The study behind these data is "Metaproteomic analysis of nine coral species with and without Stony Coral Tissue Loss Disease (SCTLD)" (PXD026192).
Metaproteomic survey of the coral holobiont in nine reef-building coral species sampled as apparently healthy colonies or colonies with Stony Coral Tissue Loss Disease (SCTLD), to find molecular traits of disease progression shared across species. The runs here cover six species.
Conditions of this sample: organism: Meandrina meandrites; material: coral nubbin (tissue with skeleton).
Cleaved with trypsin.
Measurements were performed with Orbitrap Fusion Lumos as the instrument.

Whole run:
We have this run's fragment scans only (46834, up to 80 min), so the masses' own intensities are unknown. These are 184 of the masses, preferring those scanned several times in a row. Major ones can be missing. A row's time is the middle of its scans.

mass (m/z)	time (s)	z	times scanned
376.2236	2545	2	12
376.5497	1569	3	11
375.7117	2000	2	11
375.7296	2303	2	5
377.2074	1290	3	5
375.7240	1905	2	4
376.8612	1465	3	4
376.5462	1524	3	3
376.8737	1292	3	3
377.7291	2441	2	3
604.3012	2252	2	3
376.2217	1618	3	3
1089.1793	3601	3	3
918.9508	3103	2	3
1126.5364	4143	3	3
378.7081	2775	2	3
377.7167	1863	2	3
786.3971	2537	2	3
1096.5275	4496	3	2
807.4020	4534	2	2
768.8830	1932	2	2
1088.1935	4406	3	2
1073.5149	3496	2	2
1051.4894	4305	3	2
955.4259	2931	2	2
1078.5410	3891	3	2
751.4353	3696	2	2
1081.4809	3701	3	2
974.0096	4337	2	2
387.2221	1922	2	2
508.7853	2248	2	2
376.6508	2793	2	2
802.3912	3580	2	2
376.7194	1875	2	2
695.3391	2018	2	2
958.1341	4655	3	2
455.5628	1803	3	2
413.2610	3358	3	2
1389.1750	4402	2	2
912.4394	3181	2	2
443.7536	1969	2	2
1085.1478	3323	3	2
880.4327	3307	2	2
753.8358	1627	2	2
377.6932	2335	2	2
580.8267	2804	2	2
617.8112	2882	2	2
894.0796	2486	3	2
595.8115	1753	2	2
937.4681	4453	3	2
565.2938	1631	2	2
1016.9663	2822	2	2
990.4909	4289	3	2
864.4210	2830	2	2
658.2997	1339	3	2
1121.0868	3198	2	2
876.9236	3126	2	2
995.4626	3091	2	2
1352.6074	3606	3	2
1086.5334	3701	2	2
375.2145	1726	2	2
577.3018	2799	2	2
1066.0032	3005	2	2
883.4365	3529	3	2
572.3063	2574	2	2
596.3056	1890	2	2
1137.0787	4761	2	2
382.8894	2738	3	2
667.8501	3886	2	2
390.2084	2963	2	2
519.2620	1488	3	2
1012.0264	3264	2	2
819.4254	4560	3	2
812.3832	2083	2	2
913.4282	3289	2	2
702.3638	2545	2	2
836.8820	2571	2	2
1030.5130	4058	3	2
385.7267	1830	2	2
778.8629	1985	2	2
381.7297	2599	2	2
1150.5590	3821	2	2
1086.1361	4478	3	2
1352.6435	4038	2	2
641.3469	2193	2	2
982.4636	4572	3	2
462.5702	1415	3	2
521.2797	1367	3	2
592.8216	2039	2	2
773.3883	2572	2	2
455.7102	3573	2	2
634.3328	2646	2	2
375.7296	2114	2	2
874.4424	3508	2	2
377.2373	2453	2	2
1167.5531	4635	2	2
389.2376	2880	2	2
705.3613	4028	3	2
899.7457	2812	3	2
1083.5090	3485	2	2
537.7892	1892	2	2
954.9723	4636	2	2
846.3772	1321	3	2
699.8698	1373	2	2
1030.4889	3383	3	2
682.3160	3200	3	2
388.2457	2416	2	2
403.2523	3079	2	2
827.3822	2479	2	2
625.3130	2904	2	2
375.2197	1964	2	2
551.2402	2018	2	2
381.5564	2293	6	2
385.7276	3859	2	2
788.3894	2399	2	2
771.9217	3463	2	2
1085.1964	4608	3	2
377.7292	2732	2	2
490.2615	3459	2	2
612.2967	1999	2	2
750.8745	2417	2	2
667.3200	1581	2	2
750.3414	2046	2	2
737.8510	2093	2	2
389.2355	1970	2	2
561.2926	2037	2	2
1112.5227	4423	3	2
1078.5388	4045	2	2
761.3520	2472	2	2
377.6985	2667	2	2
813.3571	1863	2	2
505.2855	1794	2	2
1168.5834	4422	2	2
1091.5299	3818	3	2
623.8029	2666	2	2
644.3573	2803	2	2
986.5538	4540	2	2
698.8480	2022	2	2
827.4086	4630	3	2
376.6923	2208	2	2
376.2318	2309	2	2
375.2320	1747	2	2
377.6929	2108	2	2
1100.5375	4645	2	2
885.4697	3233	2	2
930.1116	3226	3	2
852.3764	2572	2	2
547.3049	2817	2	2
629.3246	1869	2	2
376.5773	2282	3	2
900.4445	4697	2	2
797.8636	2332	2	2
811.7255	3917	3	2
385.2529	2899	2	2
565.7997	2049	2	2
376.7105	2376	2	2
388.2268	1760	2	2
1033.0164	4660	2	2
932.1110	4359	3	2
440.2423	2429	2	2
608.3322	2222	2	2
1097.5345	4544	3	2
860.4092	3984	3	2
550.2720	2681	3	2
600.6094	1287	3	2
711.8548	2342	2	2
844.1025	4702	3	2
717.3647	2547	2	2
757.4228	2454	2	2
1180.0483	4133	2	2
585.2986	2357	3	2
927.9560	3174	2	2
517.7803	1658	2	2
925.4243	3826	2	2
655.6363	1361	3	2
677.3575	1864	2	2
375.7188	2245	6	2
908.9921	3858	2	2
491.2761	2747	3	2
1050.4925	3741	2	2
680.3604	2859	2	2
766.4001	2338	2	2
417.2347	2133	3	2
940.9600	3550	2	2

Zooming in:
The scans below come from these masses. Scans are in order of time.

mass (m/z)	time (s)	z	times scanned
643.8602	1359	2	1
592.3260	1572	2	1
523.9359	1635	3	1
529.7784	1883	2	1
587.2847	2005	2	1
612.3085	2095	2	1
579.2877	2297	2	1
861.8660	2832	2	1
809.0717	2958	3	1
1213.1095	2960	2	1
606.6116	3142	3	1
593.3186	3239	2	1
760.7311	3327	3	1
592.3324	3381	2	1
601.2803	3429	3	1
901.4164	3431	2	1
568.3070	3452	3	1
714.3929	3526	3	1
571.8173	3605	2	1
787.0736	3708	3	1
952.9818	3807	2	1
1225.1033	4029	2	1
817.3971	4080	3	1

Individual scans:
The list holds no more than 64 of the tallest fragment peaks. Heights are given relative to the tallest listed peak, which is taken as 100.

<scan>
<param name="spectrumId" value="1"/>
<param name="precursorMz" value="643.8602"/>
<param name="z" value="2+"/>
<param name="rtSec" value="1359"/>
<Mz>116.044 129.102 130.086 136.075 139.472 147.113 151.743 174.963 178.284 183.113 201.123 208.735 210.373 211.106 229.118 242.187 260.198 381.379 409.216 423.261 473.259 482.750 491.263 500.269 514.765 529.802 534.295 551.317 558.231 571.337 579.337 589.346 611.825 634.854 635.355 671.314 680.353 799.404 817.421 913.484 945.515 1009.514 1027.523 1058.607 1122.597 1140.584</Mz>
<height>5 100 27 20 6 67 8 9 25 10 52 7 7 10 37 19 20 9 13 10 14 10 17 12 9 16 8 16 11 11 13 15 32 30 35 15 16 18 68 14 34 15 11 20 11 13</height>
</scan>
Assignment: EVLKHEQYIK
Estimated probability: 99%
What each peak is:
y1+: 147.113
y2+: 260.198
y3+: 423.261
y4+: 551.317
y5+: 680.353
y6+: 817.421
y6++: 409.216
y7+: 945.515
y7++: 473.259
y8+: 1058.607
y8++: 529.802
y9++: 579.337
b2+: 229.118
b8+: 1027.523
y1-H2O+: 129.102
y1-NH3+: 130.086
y2-H2O+: 242.187
y4-NH3+: 534.295
y6-H2O+: 799.404
b2-H2O+: 211.106
b5-H2O+: 589.346
b8-H2O+: 1009.514
b9-H2O+: 1122.597
a2+: 201.123
prec-H2O++: 634.854
prec-NH3++: 635.355
internal HEQY: 558.231
Y immonium: 136.075

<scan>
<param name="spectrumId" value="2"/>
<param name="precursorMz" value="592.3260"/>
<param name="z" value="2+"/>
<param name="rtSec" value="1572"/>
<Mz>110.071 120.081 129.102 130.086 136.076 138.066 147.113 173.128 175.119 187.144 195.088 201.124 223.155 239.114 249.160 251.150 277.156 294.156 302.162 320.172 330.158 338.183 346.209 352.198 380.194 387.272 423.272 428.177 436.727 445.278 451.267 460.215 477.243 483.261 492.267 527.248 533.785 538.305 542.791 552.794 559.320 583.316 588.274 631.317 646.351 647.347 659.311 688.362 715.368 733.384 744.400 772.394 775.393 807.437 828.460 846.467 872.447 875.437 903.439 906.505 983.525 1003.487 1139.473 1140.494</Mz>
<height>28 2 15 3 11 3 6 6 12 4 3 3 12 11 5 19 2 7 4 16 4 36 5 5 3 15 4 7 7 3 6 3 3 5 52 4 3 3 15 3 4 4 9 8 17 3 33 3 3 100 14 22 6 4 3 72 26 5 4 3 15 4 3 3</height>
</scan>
Assignment: VTHLSSGDVLR
Estimated probability: 99%
What each peak is:
y1+: 175.119
y3+: 387.272
y5+: 559.320
y6+: 646.351
y7+: 733.384
y8+: 846.467
y9+: 983.525
y9++: 492.267
y10++: 542.791
b2+: 201.124
b3+: 338.183
b4+: 451.267
y7-H2O+: 715.368
y8-H2O+: 828.460
y9-H2O++: 483.261
y10-H2O++: 533.785
b3-H2O+: 320.172
a2+: 173.128
a4+: 423.272
prec-H2O++: 583.316
internal HL-CO: 223.155
internal TH: 239.114
internal HL: 251.150
internal THL: 352.198
H immonium: 110.071

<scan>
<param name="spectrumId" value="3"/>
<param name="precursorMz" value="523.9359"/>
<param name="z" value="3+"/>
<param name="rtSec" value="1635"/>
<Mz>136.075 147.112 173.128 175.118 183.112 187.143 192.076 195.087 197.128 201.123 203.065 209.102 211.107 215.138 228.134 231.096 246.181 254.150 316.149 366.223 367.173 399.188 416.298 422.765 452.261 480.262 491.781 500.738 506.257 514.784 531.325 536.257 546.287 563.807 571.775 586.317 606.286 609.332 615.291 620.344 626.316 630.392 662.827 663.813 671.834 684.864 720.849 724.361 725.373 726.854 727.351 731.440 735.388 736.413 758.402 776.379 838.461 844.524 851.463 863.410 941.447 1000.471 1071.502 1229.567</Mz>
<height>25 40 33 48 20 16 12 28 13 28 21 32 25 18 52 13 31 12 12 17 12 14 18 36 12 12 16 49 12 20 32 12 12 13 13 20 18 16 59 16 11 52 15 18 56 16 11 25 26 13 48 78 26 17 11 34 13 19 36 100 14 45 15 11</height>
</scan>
Assignment: unknown

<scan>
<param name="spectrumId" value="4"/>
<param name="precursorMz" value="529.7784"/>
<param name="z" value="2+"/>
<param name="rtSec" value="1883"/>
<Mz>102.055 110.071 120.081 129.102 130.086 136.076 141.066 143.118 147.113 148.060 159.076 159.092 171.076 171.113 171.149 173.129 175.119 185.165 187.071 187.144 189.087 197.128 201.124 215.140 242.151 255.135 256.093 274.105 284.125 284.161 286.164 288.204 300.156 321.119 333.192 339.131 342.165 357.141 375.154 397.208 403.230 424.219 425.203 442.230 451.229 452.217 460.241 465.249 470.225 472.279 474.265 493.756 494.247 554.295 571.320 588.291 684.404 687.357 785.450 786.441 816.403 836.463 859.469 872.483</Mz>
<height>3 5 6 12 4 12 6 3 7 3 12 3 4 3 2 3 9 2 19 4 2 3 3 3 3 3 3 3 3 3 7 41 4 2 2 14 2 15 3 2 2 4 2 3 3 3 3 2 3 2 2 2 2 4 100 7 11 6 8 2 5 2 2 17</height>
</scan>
Assignment: GESTIPADLR
Estimated probability: 99%
What each peak is:
y1+: 175.119
y2+: 288.204
y3+: 403.230
y4+: 474.265
y5+: 571.320
y5++: 286.164
y6+: 684.404
y7+: 785.450
y8+: 872.483
b2+: 187.071
b3+: 274.105
b4+: 375.154
y5-NH3+: 554.295
b3-H2O+: 256.093
b4-H2O+: 357.141
b5-H2O+: 470.225
a2+: 159.076
internal ST-H2O: 171.076
internal TI-CO: 187.144
internal ST: 189.087
internal TI-H2O: 197.128
internal TI: 215.140
internal PAD: 284.125
internal ADL: 300.156
internal IPAD: 397.208
E immonium: 102.055

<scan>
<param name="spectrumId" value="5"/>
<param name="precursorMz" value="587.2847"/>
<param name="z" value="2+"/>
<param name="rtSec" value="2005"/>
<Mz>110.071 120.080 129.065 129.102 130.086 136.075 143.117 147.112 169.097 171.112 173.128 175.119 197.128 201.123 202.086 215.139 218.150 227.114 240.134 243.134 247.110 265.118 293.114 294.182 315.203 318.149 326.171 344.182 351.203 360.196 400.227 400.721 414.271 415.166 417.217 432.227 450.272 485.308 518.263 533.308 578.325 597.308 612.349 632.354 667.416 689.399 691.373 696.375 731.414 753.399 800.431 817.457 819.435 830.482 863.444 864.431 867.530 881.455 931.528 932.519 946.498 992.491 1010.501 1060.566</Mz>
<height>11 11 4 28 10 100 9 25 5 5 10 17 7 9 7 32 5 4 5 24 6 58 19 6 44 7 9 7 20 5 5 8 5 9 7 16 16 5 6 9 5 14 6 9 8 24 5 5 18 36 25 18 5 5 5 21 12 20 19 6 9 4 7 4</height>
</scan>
Assignment: YEQGVM[+15.9949]VGFK
Estimated probability: 99%
What each peak is:
y1+: 147.112
y2+: 294.182
y3+: 351.203
y4+: 450.272
y5+: 597.308
y6+: 696.375
y7+: 753.399
y8+: 881.455
y9+: 1010.501
b2+: 293.114
y1-H2O+: 129.102
y1-NH3+: 130.086
y5-CH4SO+: 533.308
y7-CH4SO+: 689.399
y8-CH4SO+: 817.457
y8-NH3+: 864.431
y9-CH4SO+: 946.498
y9-H2O+: 992.491
a2+: 265.118
internal VM[+15.9949]: 247.110
F immonium: 120.080
Y immonium: 136.075

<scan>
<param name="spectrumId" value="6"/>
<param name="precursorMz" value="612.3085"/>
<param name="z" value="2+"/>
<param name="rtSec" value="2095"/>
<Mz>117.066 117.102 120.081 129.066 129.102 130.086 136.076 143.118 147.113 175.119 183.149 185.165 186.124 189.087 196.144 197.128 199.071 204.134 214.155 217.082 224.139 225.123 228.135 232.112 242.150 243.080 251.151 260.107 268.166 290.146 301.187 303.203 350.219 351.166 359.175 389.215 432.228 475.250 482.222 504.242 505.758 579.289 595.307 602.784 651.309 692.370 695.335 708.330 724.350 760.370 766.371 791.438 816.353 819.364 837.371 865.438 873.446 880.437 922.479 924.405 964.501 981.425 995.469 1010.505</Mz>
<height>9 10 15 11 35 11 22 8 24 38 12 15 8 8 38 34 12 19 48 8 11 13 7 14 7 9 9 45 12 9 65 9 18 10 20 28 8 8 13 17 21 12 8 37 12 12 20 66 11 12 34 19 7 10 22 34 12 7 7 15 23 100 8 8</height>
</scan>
Assignment: VC[+57.0215]VVAGYGDVGK
Estimated probability: 99%
What each peak is:
y1+: 147.113
y2+: 204.134
y3+: 303.203
y5+: 475.250
y7+: 695.335
y8+: 766.371
y9+: 865.438
y10+: 964.501
b2+: 260.107
b3+: 359.175
y1-H2O+: 129.102
y1-NH3+: 130.086
y2-H2O+: 186.124
a2+: 232.112
internal VAG: 228.135
Y immonium: 136.076

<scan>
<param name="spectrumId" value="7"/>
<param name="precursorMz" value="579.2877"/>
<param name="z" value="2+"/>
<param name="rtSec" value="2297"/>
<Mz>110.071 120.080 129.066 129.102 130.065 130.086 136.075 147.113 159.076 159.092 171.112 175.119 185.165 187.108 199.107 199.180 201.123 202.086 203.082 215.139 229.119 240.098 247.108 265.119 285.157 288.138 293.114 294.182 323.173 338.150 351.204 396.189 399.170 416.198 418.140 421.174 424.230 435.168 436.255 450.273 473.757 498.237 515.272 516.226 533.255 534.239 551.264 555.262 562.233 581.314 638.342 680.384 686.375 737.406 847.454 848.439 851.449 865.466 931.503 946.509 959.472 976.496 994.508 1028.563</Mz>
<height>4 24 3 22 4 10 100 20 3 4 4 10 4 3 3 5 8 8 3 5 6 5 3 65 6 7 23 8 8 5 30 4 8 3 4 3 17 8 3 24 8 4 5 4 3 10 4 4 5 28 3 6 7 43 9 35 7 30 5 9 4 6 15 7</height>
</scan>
Relative to scan 5, the neutral mass is about 15.99 Da lighter. Recurring here: scan 5's b2+, y1+, y2+, y3+ and y4+. Shifted by that mass: that scan's y5+ to 581.314, y6+ to 680.384, y7+ to 737.406, y8+ to 865.466, y9+ to 994.508.
Assignment: YEQGVMVGFK
Estimated probability: 99%
What each peak is:
y1+: 147.113
y2+: 294.182
y3+: 351.204
y4+: 450.273
y5+: 581.314
y6+: 680.384
y7+: 737.406
y8+: 865.466
y9+: 994.508
b2+: 293.114
b3+: 421.174
y1-H2O+: 129.102
y1-NH3+: 130.086
y8-NH3+: 848.439
y9-H2O+: 976.496
a2+: 265.119
internal QGV: 285.157
internal GVM: 288.138
internal QGVM: 416.198
F immonium: 120.080
Y immonium: 136.075

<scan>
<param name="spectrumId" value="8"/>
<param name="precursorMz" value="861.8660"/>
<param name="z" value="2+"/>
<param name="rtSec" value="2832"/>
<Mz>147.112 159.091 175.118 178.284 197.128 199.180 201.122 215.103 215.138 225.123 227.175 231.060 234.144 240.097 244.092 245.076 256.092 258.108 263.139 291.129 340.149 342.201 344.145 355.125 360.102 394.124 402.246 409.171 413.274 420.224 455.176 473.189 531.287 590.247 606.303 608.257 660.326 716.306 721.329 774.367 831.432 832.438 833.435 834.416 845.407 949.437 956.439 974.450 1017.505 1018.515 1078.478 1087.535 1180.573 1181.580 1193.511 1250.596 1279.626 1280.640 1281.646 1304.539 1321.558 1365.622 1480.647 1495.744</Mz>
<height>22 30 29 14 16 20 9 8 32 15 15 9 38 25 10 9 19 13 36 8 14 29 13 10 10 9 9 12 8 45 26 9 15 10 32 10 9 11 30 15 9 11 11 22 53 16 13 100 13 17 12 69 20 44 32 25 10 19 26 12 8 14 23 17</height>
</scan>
Assignment: GSEQQDEDIDWWSK
Estimated probability: 99%
What each peak is:
y1+: 147.112
y2+: 234.144
y3+: 420.224
y4+: 606.303
y5+: 721.329
y6+: 834.416
y7+: 949.437
y8+: 1078.478
y9+: 1193.511
y10+: 1321.558
y10-NH3+: 1304.539
y11-H2O++: 716.306
b3-H2O+: 256.092
internal DID: 344.145
internal DED: 360.102
internal DEDI: 473.189
W immonium: 159.091

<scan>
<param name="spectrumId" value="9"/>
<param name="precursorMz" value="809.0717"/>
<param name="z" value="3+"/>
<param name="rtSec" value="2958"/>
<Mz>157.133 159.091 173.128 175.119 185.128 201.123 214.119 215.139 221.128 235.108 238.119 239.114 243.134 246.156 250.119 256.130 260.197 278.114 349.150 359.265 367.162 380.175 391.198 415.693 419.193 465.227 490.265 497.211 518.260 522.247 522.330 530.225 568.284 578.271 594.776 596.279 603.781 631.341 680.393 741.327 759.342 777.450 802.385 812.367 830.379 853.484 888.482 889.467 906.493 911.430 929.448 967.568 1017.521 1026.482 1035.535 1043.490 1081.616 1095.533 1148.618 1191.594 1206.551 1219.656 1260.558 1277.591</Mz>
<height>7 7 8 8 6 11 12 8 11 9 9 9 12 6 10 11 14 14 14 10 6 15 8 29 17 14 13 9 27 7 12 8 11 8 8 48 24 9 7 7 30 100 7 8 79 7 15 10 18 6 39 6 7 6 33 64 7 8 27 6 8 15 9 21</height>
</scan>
Assignment: HTGSNVYAVNYALEEP[+15.9949]GAYILK
Estimated probability: 45%
Lower-ranked matches: anything else, 55%
What each peak is:
y2+: 260.197
y7+: 777.450
y8+: 906.493
y9+: 1035.535
y10+: 1148.618
y11+: 1219.656
b2+: 239.114
b5+: 497.211
b6+: 596.279
b7+: 759.342
b7++: 380.175
b8+: 830.379
b8++: 415.693
b9+: 929.448
b9++: 465.227
b10+: 1043.490
b10++: 522.247
b11+: 1206.551
b11++: 603.781
b12+: 1277.591
y8-H2O+: 888.482
y8-NH3+: 889.467
y9-H2O+: 1017.521
b6-H2O+: 578.271
b7-H2O+: 741.327
b8-H2O+: 812.367
b9-H2O+: 911.430
b11-H2O++: 594.776
b12-NH3+: 1260.558
a6+: 568.284
a8+: 802.385
internal AL-CO: 157.133
internal AL: 185.128
internal NV: 214.119
internal LE-CO: 215.139
internal YA: 235.108
internal LE: 243.134
internal NY-CO: 250.119
internal NY: 278.114
internal NYA: 349.150
internal P[+15.9949]GAYI: 518.260
internal P[+15.9949]GAYIL: 631.341

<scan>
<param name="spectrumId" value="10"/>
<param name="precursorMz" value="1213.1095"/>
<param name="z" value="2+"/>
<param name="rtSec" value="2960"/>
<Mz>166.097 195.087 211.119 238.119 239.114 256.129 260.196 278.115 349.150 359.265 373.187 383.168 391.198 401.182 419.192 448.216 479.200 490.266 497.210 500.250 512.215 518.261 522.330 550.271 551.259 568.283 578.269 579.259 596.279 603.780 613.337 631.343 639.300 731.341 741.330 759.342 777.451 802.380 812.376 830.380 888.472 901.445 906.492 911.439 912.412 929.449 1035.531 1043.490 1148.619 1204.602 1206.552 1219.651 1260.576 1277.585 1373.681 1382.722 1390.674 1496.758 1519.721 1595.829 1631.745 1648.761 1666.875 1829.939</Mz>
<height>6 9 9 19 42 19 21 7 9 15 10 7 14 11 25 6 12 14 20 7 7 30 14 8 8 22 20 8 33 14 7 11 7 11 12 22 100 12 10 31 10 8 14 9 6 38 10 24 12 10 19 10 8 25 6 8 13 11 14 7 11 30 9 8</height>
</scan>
Assignment: HTGSNVYAVNYALEEP[+15.9949]GAYILK
Estimated probability: 70%
Lower-ranked matches: anything else, 30%
What each peak is:
y2+: 260.196
y7+: 777.451
y8+: 906.492
y9+: 1035.531
y10+: 1148.619
y11+: 1219.651
y12+: 1382.722
y13+: 1496.758
y14+: 1595.829
y15+: 1666.875
y16+: 1829.939
b2+: 239.114
b4+: 383.168
b5+: 497.210
b6+: 596.279
b7+: 759.342
b8+: 830.380
b9+: 929.449
b10+: 1043.490
b11+: 1206.552
b11++: 603.780
b12+: 1277.585
b12++: 639.300
b13+: 1390.674
b14+: 1519.721
b15+: 1648.761
b5-H2O+: 479.200
b6-H2O+: 578.269
b7-H2O+: 741.330
b8-H2O+: 812.376
b9-H2O+: 911.439
b9-NH3+: 912.412
b15-NH3+: 1631.745
a2+: 211.119
a6+: 568.283
a8+: 802.380
prec-NH3++: 1204.602
internal NY: 278.115
internal NYA: 349.150
internal NVYA: 448.216
internal P[+15.9949]GAYI: 518.261
internal P[+15.9949]GAYIL: 631.343

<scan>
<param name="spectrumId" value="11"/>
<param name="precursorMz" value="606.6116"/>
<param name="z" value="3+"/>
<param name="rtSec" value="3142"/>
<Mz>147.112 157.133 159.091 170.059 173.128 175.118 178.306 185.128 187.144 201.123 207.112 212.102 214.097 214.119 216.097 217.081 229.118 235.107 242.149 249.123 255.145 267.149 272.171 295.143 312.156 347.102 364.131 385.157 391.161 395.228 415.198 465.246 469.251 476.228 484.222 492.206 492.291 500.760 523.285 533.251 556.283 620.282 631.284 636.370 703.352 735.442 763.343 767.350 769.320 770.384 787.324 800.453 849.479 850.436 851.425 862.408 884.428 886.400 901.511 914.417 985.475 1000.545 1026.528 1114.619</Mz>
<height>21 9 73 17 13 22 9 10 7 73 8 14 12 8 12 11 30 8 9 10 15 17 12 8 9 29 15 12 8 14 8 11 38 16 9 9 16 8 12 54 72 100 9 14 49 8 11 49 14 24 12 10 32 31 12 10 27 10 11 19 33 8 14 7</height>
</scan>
Assignment: unassigned

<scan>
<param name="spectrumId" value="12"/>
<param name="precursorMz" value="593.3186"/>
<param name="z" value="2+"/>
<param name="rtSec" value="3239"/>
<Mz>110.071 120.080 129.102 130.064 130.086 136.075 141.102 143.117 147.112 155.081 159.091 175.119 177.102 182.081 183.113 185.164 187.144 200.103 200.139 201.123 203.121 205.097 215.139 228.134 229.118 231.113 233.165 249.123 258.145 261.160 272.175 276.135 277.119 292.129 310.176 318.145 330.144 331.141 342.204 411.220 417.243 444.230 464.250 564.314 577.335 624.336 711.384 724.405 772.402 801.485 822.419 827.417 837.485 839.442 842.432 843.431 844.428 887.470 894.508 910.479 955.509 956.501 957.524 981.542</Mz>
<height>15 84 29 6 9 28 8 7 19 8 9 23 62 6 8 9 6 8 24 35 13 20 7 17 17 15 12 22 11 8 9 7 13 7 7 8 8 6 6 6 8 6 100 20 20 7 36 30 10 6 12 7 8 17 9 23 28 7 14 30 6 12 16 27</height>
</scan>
Assignment: GFSGLFLPGYK
Estimated probability: 99%
What each peak is:
y1+: 147.112
y2+: 310.176
y4+: 464.250
y5+: 577.335
y6+: 724.405
y7+: 837.485
y8+: 894.508
y9+: 981.542
b2+: 205.097
b3+: 292.129
y1-H2O+: 129.102
y1-NH3+: 130.086
b4-H2O+: 331.141
a2+: 177.102
internal PG: 155.081
internal LF-CO: 233.165
internal SGL: 258.145
internal LF: 261.160
internal PGY: 318.145
F immonium: 120.080
Y immonium: 136.075

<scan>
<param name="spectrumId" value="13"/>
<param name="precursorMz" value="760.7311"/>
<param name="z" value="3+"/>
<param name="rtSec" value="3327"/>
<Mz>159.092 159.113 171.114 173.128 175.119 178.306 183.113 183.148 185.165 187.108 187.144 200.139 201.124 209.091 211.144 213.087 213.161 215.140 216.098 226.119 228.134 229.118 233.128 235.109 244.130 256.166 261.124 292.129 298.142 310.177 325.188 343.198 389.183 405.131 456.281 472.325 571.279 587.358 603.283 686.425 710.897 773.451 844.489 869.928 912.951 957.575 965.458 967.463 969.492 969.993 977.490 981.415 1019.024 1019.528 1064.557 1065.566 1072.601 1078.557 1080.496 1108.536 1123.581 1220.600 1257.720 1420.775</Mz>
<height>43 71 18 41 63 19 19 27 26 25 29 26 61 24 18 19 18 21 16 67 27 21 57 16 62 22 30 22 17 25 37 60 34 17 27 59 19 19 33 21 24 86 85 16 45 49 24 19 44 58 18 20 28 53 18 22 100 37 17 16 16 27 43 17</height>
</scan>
Assignment: DKVLSSDDYGKDLASVN[+0.9840]ALLR
Estimated probability: 99%
What each peak is:
y1+: 175.119
y4+: 472.325
y5+: 587.358
y6+: 686.425
y7+: 773.451
y8+: 844.489
y9+: 957.575
y10+: 1072.601
y12+: 1257.720
y13+: 1420.775
y13++: 710.897
y17++: 912.951
y18++: 969.492
y19++: 1019.024
b2+: 244.130
b3+: 343.198
b4+: 456.281
b10+: 1080.496
b2-H2O+: 226.119
b3-H2O+: 325.188
internal SV-CO: 159.113
internal LS-CO: 173.128
internal LS-H2O: 183.113
internal VL-CO: 185.165
internal SV: 187.108
internal LS: 201.124
internal VL: 213.161
internal DL: 229.118
y18++ M+1: 969.993
y19++ M+1: 1019.528

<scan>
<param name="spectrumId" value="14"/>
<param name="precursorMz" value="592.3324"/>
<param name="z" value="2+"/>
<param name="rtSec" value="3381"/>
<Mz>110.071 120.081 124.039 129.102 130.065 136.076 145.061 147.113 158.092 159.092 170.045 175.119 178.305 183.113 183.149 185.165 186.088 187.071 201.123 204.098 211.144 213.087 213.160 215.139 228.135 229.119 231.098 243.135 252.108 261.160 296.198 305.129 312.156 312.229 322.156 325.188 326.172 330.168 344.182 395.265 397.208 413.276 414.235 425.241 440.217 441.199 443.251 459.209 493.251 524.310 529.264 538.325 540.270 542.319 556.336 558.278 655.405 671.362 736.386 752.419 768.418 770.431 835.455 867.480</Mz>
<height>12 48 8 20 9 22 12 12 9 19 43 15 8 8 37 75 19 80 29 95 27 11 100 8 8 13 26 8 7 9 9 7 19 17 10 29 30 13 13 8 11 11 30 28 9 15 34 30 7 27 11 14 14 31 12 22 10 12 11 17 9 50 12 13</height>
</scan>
Assignment: VIVTEIDPINA
Estimated probability: 50%
Lower-ranked matches: VLVTEIDPINA, 50%
What each peak is under the best match:
y2+: 204.098
y4+: 414.235
y5+: 529.264
b2+: 213.160
b3+: 312.229
b4+: 413.276
b5+: 542.319
b6+: 655.405
b7+: 770.431
b8+: 867.480
y2-H2O+: 186.088
y2-NH3+: 187.071
y4-NH3+: 397.208
b4-H2O+: 395.265
b5-H2O+: 524.310
b7-H2O+: 752.419
a2+: 185.165
internal VT-H2O: 183.113
internal PI-CO: 183.149
internal VT: 201.123
internal PI: 211.144
internal DP: 213.087
internal EI-CO: 215.139
internal IN: 228.135
internal ID: 229.119
internal TE: 231.098
internal EI: 243.135
internal VTE-H2O: 312.156
internal PIN: 325.188
internal IDP: 326.172
internal VTE: 330.168
internal TEI: 344.182
internal DPIN: 440.217
internal IVTE: 443.251
internal TEID: 459.209

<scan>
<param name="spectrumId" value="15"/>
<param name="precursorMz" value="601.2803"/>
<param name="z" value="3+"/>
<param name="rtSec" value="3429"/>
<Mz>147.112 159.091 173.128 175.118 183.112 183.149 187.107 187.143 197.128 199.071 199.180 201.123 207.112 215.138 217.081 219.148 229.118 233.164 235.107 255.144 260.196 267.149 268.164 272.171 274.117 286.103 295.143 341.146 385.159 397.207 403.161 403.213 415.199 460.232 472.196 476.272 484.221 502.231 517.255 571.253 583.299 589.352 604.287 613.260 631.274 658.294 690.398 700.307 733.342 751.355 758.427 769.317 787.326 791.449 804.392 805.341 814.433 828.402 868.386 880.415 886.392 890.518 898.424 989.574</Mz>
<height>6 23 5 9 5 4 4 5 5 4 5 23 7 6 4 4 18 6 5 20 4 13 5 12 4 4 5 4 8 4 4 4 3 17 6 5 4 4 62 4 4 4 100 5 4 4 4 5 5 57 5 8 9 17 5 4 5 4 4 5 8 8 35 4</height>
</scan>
Assignment: no peptide assigned

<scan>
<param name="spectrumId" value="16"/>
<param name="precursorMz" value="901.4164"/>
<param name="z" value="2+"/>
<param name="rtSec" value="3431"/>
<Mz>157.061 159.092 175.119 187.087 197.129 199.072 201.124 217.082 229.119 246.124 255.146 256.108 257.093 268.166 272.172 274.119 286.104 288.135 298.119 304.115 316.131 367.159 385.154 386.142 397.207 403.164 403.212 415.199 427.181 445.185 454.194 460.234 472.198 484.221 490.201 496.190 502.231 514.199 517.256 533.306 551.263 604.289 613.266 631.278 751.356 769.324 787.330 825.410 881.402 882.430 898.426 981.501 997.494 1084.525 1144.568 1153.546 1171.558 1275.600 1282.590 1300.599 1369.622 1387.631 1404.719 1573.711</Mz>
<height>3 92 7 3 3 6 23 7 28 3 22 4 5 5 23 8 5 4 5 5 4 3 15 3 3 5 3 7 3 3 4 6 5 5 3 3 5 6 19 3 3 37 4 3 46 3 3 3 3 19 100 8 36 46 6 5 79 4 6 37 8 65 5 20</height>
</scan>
Assignment: unknown

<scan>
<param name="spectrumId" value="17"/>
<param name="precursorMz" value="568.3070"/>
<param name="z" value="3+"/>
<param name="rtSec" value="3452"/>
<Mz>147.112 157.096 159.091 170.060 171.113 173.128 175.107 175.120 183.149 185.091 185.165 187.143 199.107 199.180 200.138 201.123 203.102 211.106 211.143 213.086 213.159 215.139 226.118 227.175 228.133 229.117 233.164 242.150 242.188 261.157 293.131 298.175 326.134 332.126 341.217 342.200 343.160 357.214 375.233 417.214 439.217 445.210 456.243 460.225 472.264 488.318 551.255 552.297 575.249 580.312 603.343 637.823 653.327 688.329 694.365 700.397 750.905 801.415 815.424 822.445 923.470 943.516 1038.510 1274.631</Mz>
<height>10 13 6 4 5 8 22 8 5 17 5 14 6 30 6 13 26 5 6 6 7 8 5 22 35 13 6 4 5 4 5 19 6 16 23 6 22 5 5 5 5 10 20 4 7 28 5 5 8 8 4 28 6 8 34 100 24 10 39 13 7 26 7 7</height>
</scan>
Assignment: TTILDCLKDPDISIR
Estimated probability: 99%
What each peak is:
y1+: 175.120
y3+: 375.233
y4+: 488.318
y5+: 603.343
y6+: 700.397
y7+: 815.424
y8+: 943.516
y8++: 472.264
y10++: 580.312
y11+: 1274.631
y11++: 637.823
y12++: 694.365
y13++: 750.905
b2+: 203.102
b2-H2O+: 185.091
b3-H2O+: 298.175
a2+: 175.107
internal IS-CO: 173.128
internal TI-CO: 187.143
internal IL-CO: 199.180
internal IS: 201.123
internal DP: 213.086
internal TI: 215.139
internal IL: 227.175
internal LD: 229.117
internal LK: 242.188
internal LDC: 332.126
internal ILD: 342.200
internal LKD: 357.214
internal ILDC: 445.210
internal DCLK: 460.225

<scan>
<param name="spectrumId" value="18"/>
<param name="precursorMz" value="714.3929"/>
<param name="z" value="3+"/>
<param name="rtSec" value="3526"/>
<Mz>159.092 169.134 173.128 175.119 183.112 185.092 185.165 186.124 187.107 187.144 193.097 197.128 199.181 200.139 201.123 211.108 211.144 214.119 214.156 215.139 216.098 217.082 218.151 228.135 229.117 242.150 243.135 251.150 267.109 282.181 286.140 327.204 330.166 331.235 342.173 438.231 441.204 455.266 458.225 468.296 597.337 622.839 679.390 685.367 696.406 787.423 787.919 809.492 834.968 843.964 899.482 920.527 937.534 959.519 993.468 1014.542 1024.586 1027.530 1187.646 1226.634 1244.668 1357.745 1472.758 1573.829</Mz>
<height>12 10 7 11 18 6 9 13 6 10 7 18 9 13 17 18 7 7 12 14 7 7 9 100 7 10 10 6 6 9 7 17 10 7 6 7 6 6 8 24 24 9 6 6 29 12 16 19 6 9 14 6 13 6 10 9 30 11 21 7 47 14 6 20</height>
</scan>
Assignment: LNVQITDLGYSQIVEHLAK
Estimated probability: 99%
What each peak is:
y2+: 218.151
y3+: 331.235
y4+: 468.296
y5+: 597.337
y6+: 696.406
y7+: 809.492
y9+: 1024.586
y10+: 1187.646
y11+: 1244.668
y11++: 622.839
y12+: 1357.745
y12++: 679.390
y13+: 1472.758
y14+: 1573.829
y14++: 787.423
y15++: 843.964
y18++: 1014.542
b2+: 228.135
b3+: 327.204
b4+: 455.266
y2-NH3+: 201.123
y8-NH3+: 920.527
y16-NH3++: 899.482
b2-NH3+: 211.108
b4-NH3+: 438.231
a2+: 200.139
internal NV-CO: 186.124
internal IT-CO: 187.144
internal IT-H2O: 197.128
internal NV: 214.119
internal QI-CO: 214.156
internal IT: 215.139
internal SQ: 216.098
internal TD: 217.082
internal DL: 229.117
internal QI: 242.150
internal HL: 251.150
internal EH: 267.109
internal DLG: 286.140
internal ITD: 330.166
internal QITD: 458.225
y14++ M+1: 787.919

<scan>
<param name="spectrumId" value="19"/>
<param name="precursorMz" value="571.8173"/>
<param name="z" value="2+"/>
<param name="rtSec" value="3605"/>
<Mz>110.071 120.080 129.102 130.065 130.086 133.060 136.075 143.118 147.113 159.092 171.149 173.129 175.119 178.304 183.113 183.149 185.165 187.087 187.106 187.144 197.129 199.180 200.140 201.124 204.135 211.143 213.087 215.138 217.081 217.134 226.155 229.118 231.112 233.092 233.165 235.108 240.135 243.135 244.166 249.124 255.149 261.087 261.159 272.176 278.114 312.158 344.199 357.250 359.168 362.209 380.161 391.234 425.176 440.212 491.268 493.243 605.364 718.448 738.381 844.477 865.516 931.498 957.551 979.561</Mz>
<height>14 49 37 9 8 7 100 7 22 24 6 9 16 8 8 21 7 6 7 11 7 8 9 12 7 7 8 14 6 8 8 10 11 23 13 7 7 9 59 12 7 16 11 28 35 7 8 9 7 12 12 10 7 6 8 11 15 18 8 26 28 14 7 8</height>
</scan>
Assignment: YNFLTFLPK
Estimated probability: 99%
What each peak is:
y1+: 147.113
y2+: 244.166
y3+: 357.250
y5+: 605.364
y6+: 718.448
y7+: 865.516
y8+: 979.561
b2+: 278.114
b3+: 425.176
y1-H2O+: 129.102
y1-NH3+: 130.086
y2-H2O+: 226.155
b2-NH3+: 261.087
internal LP-CO: 183.149
internal LT-CO: 187.144
internal LT-H2O: 197.129
internal LP: 211.143
internal LT: 215.138
internal TF-H2O: 231.112
internal FL-CO: 233.165
internal TF: 249.124
internal FL: 261.159
internal FLT-H2O: 344.199
internal FLT: 362.209
F immonium: 120.080
Y immonium: 136.075

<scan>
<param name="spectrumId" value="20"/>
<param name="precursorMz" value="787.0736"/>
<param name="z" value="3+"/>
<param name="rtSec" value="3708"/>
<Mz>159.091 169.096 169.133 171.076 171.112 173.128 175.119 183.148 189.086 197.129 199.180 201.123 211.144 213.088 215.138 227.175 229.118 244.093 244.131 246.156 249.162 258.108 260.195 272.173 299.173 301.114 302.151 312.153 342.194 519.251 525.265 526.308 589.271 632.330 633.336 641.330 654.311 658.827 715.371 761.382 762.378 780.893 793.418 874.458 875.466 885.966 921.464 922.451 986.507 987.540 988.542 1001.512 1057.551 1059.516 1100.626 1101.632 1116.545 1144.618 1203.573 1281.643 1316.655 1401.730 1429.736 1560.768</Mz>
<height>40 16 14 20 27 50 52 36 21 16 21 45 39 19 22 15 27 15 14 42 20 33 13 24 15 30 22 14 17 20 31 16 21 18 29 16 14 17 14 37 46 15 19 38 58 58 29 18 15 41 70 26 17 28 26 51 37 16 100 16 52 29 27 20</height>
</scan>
Assignment: TSSLEAPIMLLGGHE[+14.0157]GEIFTSR
Estimated probability: 20%
Lower-ranked matches: TSSLEAPIMLLGGHEGE[+14.0157]IFTSR, 20%; anything else, 60%
What each peak is under the best match:
y1+: 175.119
y11+: 1203.573
y12+: 1316.655
y12++: 658.827
y13+: 1429.736
y13++: 715.371
y14+: 1560.768
y14++: 780.893
y16++: 885.966
b2+: 189.086
b6+: 589.271
b2-H2O+: 171.076
b3-H2O+: 258.108

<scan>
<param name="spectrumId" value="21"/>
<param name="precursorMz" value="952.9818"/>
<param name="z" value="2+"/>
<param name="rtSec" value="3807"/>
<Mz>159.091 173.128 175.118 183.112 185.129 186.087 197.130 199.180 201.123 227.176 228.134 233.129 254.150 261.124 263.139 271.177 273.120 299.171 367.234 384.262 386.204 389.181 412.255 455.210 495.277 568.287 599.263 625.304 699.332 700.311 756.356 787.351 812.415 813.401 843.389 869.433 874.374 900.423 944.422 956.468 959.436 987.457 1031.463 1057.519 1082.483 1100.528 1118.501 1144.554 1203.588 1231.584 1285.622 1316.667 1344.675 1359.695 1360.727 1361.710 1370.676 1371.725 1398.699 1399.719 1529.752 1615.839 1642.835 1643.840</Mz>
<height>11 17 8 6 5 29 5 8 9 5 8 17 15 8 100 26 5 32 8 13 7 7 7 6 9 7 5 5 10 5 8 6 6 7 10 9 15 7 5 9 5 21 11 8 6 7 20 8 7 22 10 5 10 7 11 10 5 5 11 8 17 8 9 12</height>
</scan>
Assignment: GGALLSSTSGPGYHIMIPF
Estimated probability: 90%
What each peak is:
y2+: 263.139
b3+: 186.087
b4+: 299.171
b5+: 412.255
b14+: 1285.622
b15+: 1398.699
b16+: 1529.752
b17+: 1642.835
b10-H2O+: 813.401
a4+: 271.177
a5+: 384.262
internal HIMI: 495.277
internal PGYHI: 568.287
internal PGYHIM: 699.332
b17+ M+1: 1643.840

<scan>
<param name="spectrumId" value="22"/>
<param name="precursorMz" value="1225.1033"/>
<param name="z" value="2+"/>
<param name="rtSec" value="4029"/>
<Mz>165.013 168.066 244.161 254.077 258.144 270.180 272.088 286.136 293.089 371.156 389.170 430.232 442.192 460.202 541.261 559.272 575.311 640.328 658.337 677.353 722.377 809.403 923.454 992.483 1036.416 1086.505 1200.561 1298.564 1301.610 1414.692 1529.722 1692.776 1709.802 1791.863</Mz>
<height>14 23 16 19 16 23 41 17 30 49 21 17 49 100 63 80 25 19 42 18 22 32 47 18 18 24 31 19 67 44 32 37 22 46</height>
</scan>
Assignment: DSSVAVVVYDITNYNSFQQTAK
Estimated probability: 99%
What each peak is:
y5+: 575.311
y6+: 722.377
y7+: 809.403
y8+: 923.454
y9+: 1086.505
y10+: 1200.561
y11+: 1301.610
y12+: 1414.692
y13+: 1529.722
y14+: 1692.776
y15+: 1791.863
b4+: 389.170
b5+: 460.202
b6+: 559.272
b7+: 658.337
y4-NH3+: 430.232
b3-H2O+: 272.088
b4-H2O+: 371.156
b5-H2O+: 442.192
b6-H2O+: 541.261
b7-H2O+: 640.328
b16-H2O+: 1709.802
internal SVA: 258.144
internal VAV: 270.180

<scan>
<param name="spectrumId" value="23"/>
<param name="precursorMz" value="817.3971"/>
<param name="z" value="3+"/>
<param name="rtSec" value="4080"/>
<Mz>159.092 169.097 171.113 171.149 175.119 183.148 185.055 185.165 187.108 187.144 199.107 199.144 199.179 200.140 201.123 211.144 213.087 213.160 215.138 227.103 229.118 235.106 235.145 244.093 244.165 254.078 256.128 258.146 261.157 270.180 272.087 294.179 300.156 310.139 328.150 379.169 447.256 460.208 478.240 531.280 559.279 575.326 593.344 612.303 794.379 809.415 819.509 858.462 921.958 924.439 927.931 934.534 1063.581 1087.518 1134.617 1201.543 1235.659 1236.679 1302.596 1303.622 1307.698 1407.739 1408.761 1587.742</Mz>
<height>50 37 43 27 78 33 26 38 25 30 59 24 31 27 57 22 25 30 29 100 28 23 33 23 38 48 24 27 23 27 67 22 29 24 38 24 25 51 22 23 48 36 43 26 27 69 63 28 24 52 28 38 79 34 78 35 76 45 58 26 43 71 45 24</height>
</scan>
Relative to scan 22, this peptide measures about 0.98 Da heavier. The peaks in common include scan 22's b5+, b6+ and y7+. Moved by the same mass: scan 22's y8+ to 924.439, y10+ to 1201.543, y11+ to 1302.596.
Assignment: DSSVAVVVYDITNYN[+0.9840]SFQQTAK
Estimated probability: 90%
What each peak is:
y4+: 447.256
y5+: 575.326
y7+: 809.415
y8+: 924.439
y9+: 1087.518
y10+: 1201.543
y11+: 1302.596
b5+: 460.208
b6+: 559.279
y2-H2O+: 200.140
y2-NH3+: 201.123
b2-H2O+: 185.055
b3-H2O+: 272.087
a6+: 531.280
internal SVA: 258.146
internal VAV: 270.180

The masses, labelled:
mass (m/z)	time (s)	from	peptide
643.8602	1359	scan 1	EVLKHEQYIK
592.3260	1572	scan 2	VTHLSSGDVLR
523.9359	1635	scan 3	unlabelled
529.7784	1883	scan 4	GESTIPADLR
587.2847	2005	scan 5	YEQGVM[+15.9949]VGFK
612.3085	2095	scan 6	VC[+57.0215]VVAGYGDVGK
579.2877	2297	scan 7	YEQGVMVGFK
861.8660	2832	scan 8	GSEQQDEDIDWWSK
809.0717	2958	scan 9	HTGSNVYAVNYALEEP[+15.9949]GAYILK (only a guess)
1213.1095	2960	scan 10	HTGSNVYAVNYALEEP[+15.9949]GAYILK (uncertain)
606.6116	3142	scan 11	unlabelled
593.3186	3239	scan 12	GFSGLFLPGYK
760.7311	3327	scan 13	DKVLSSDDYGKDLASVN[+0.9840]ALLR
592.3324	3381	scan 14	VIVTEIDPINA (I or L uncertain)
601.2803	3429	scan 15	unlabelled
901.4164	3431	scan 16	unlabelled
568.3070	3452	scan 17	TTILDCLKDPDISIR
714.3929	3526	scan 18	LNVQITDLGYSQIVEHLAK
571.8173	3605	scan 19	YNFLTFLPK
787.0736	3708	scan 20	TSSLEAPIMLLGGHE[+14.0157]GEIFTSR (only a guess)
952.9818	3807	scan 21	GGALLSSTSGPGYHIMIPF
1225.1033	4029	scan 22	DSSVAVVVYDITNYNSFQQTAK
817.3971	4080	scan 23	DSSVAVVVYDITNYN[+0.9840]SFQQTAK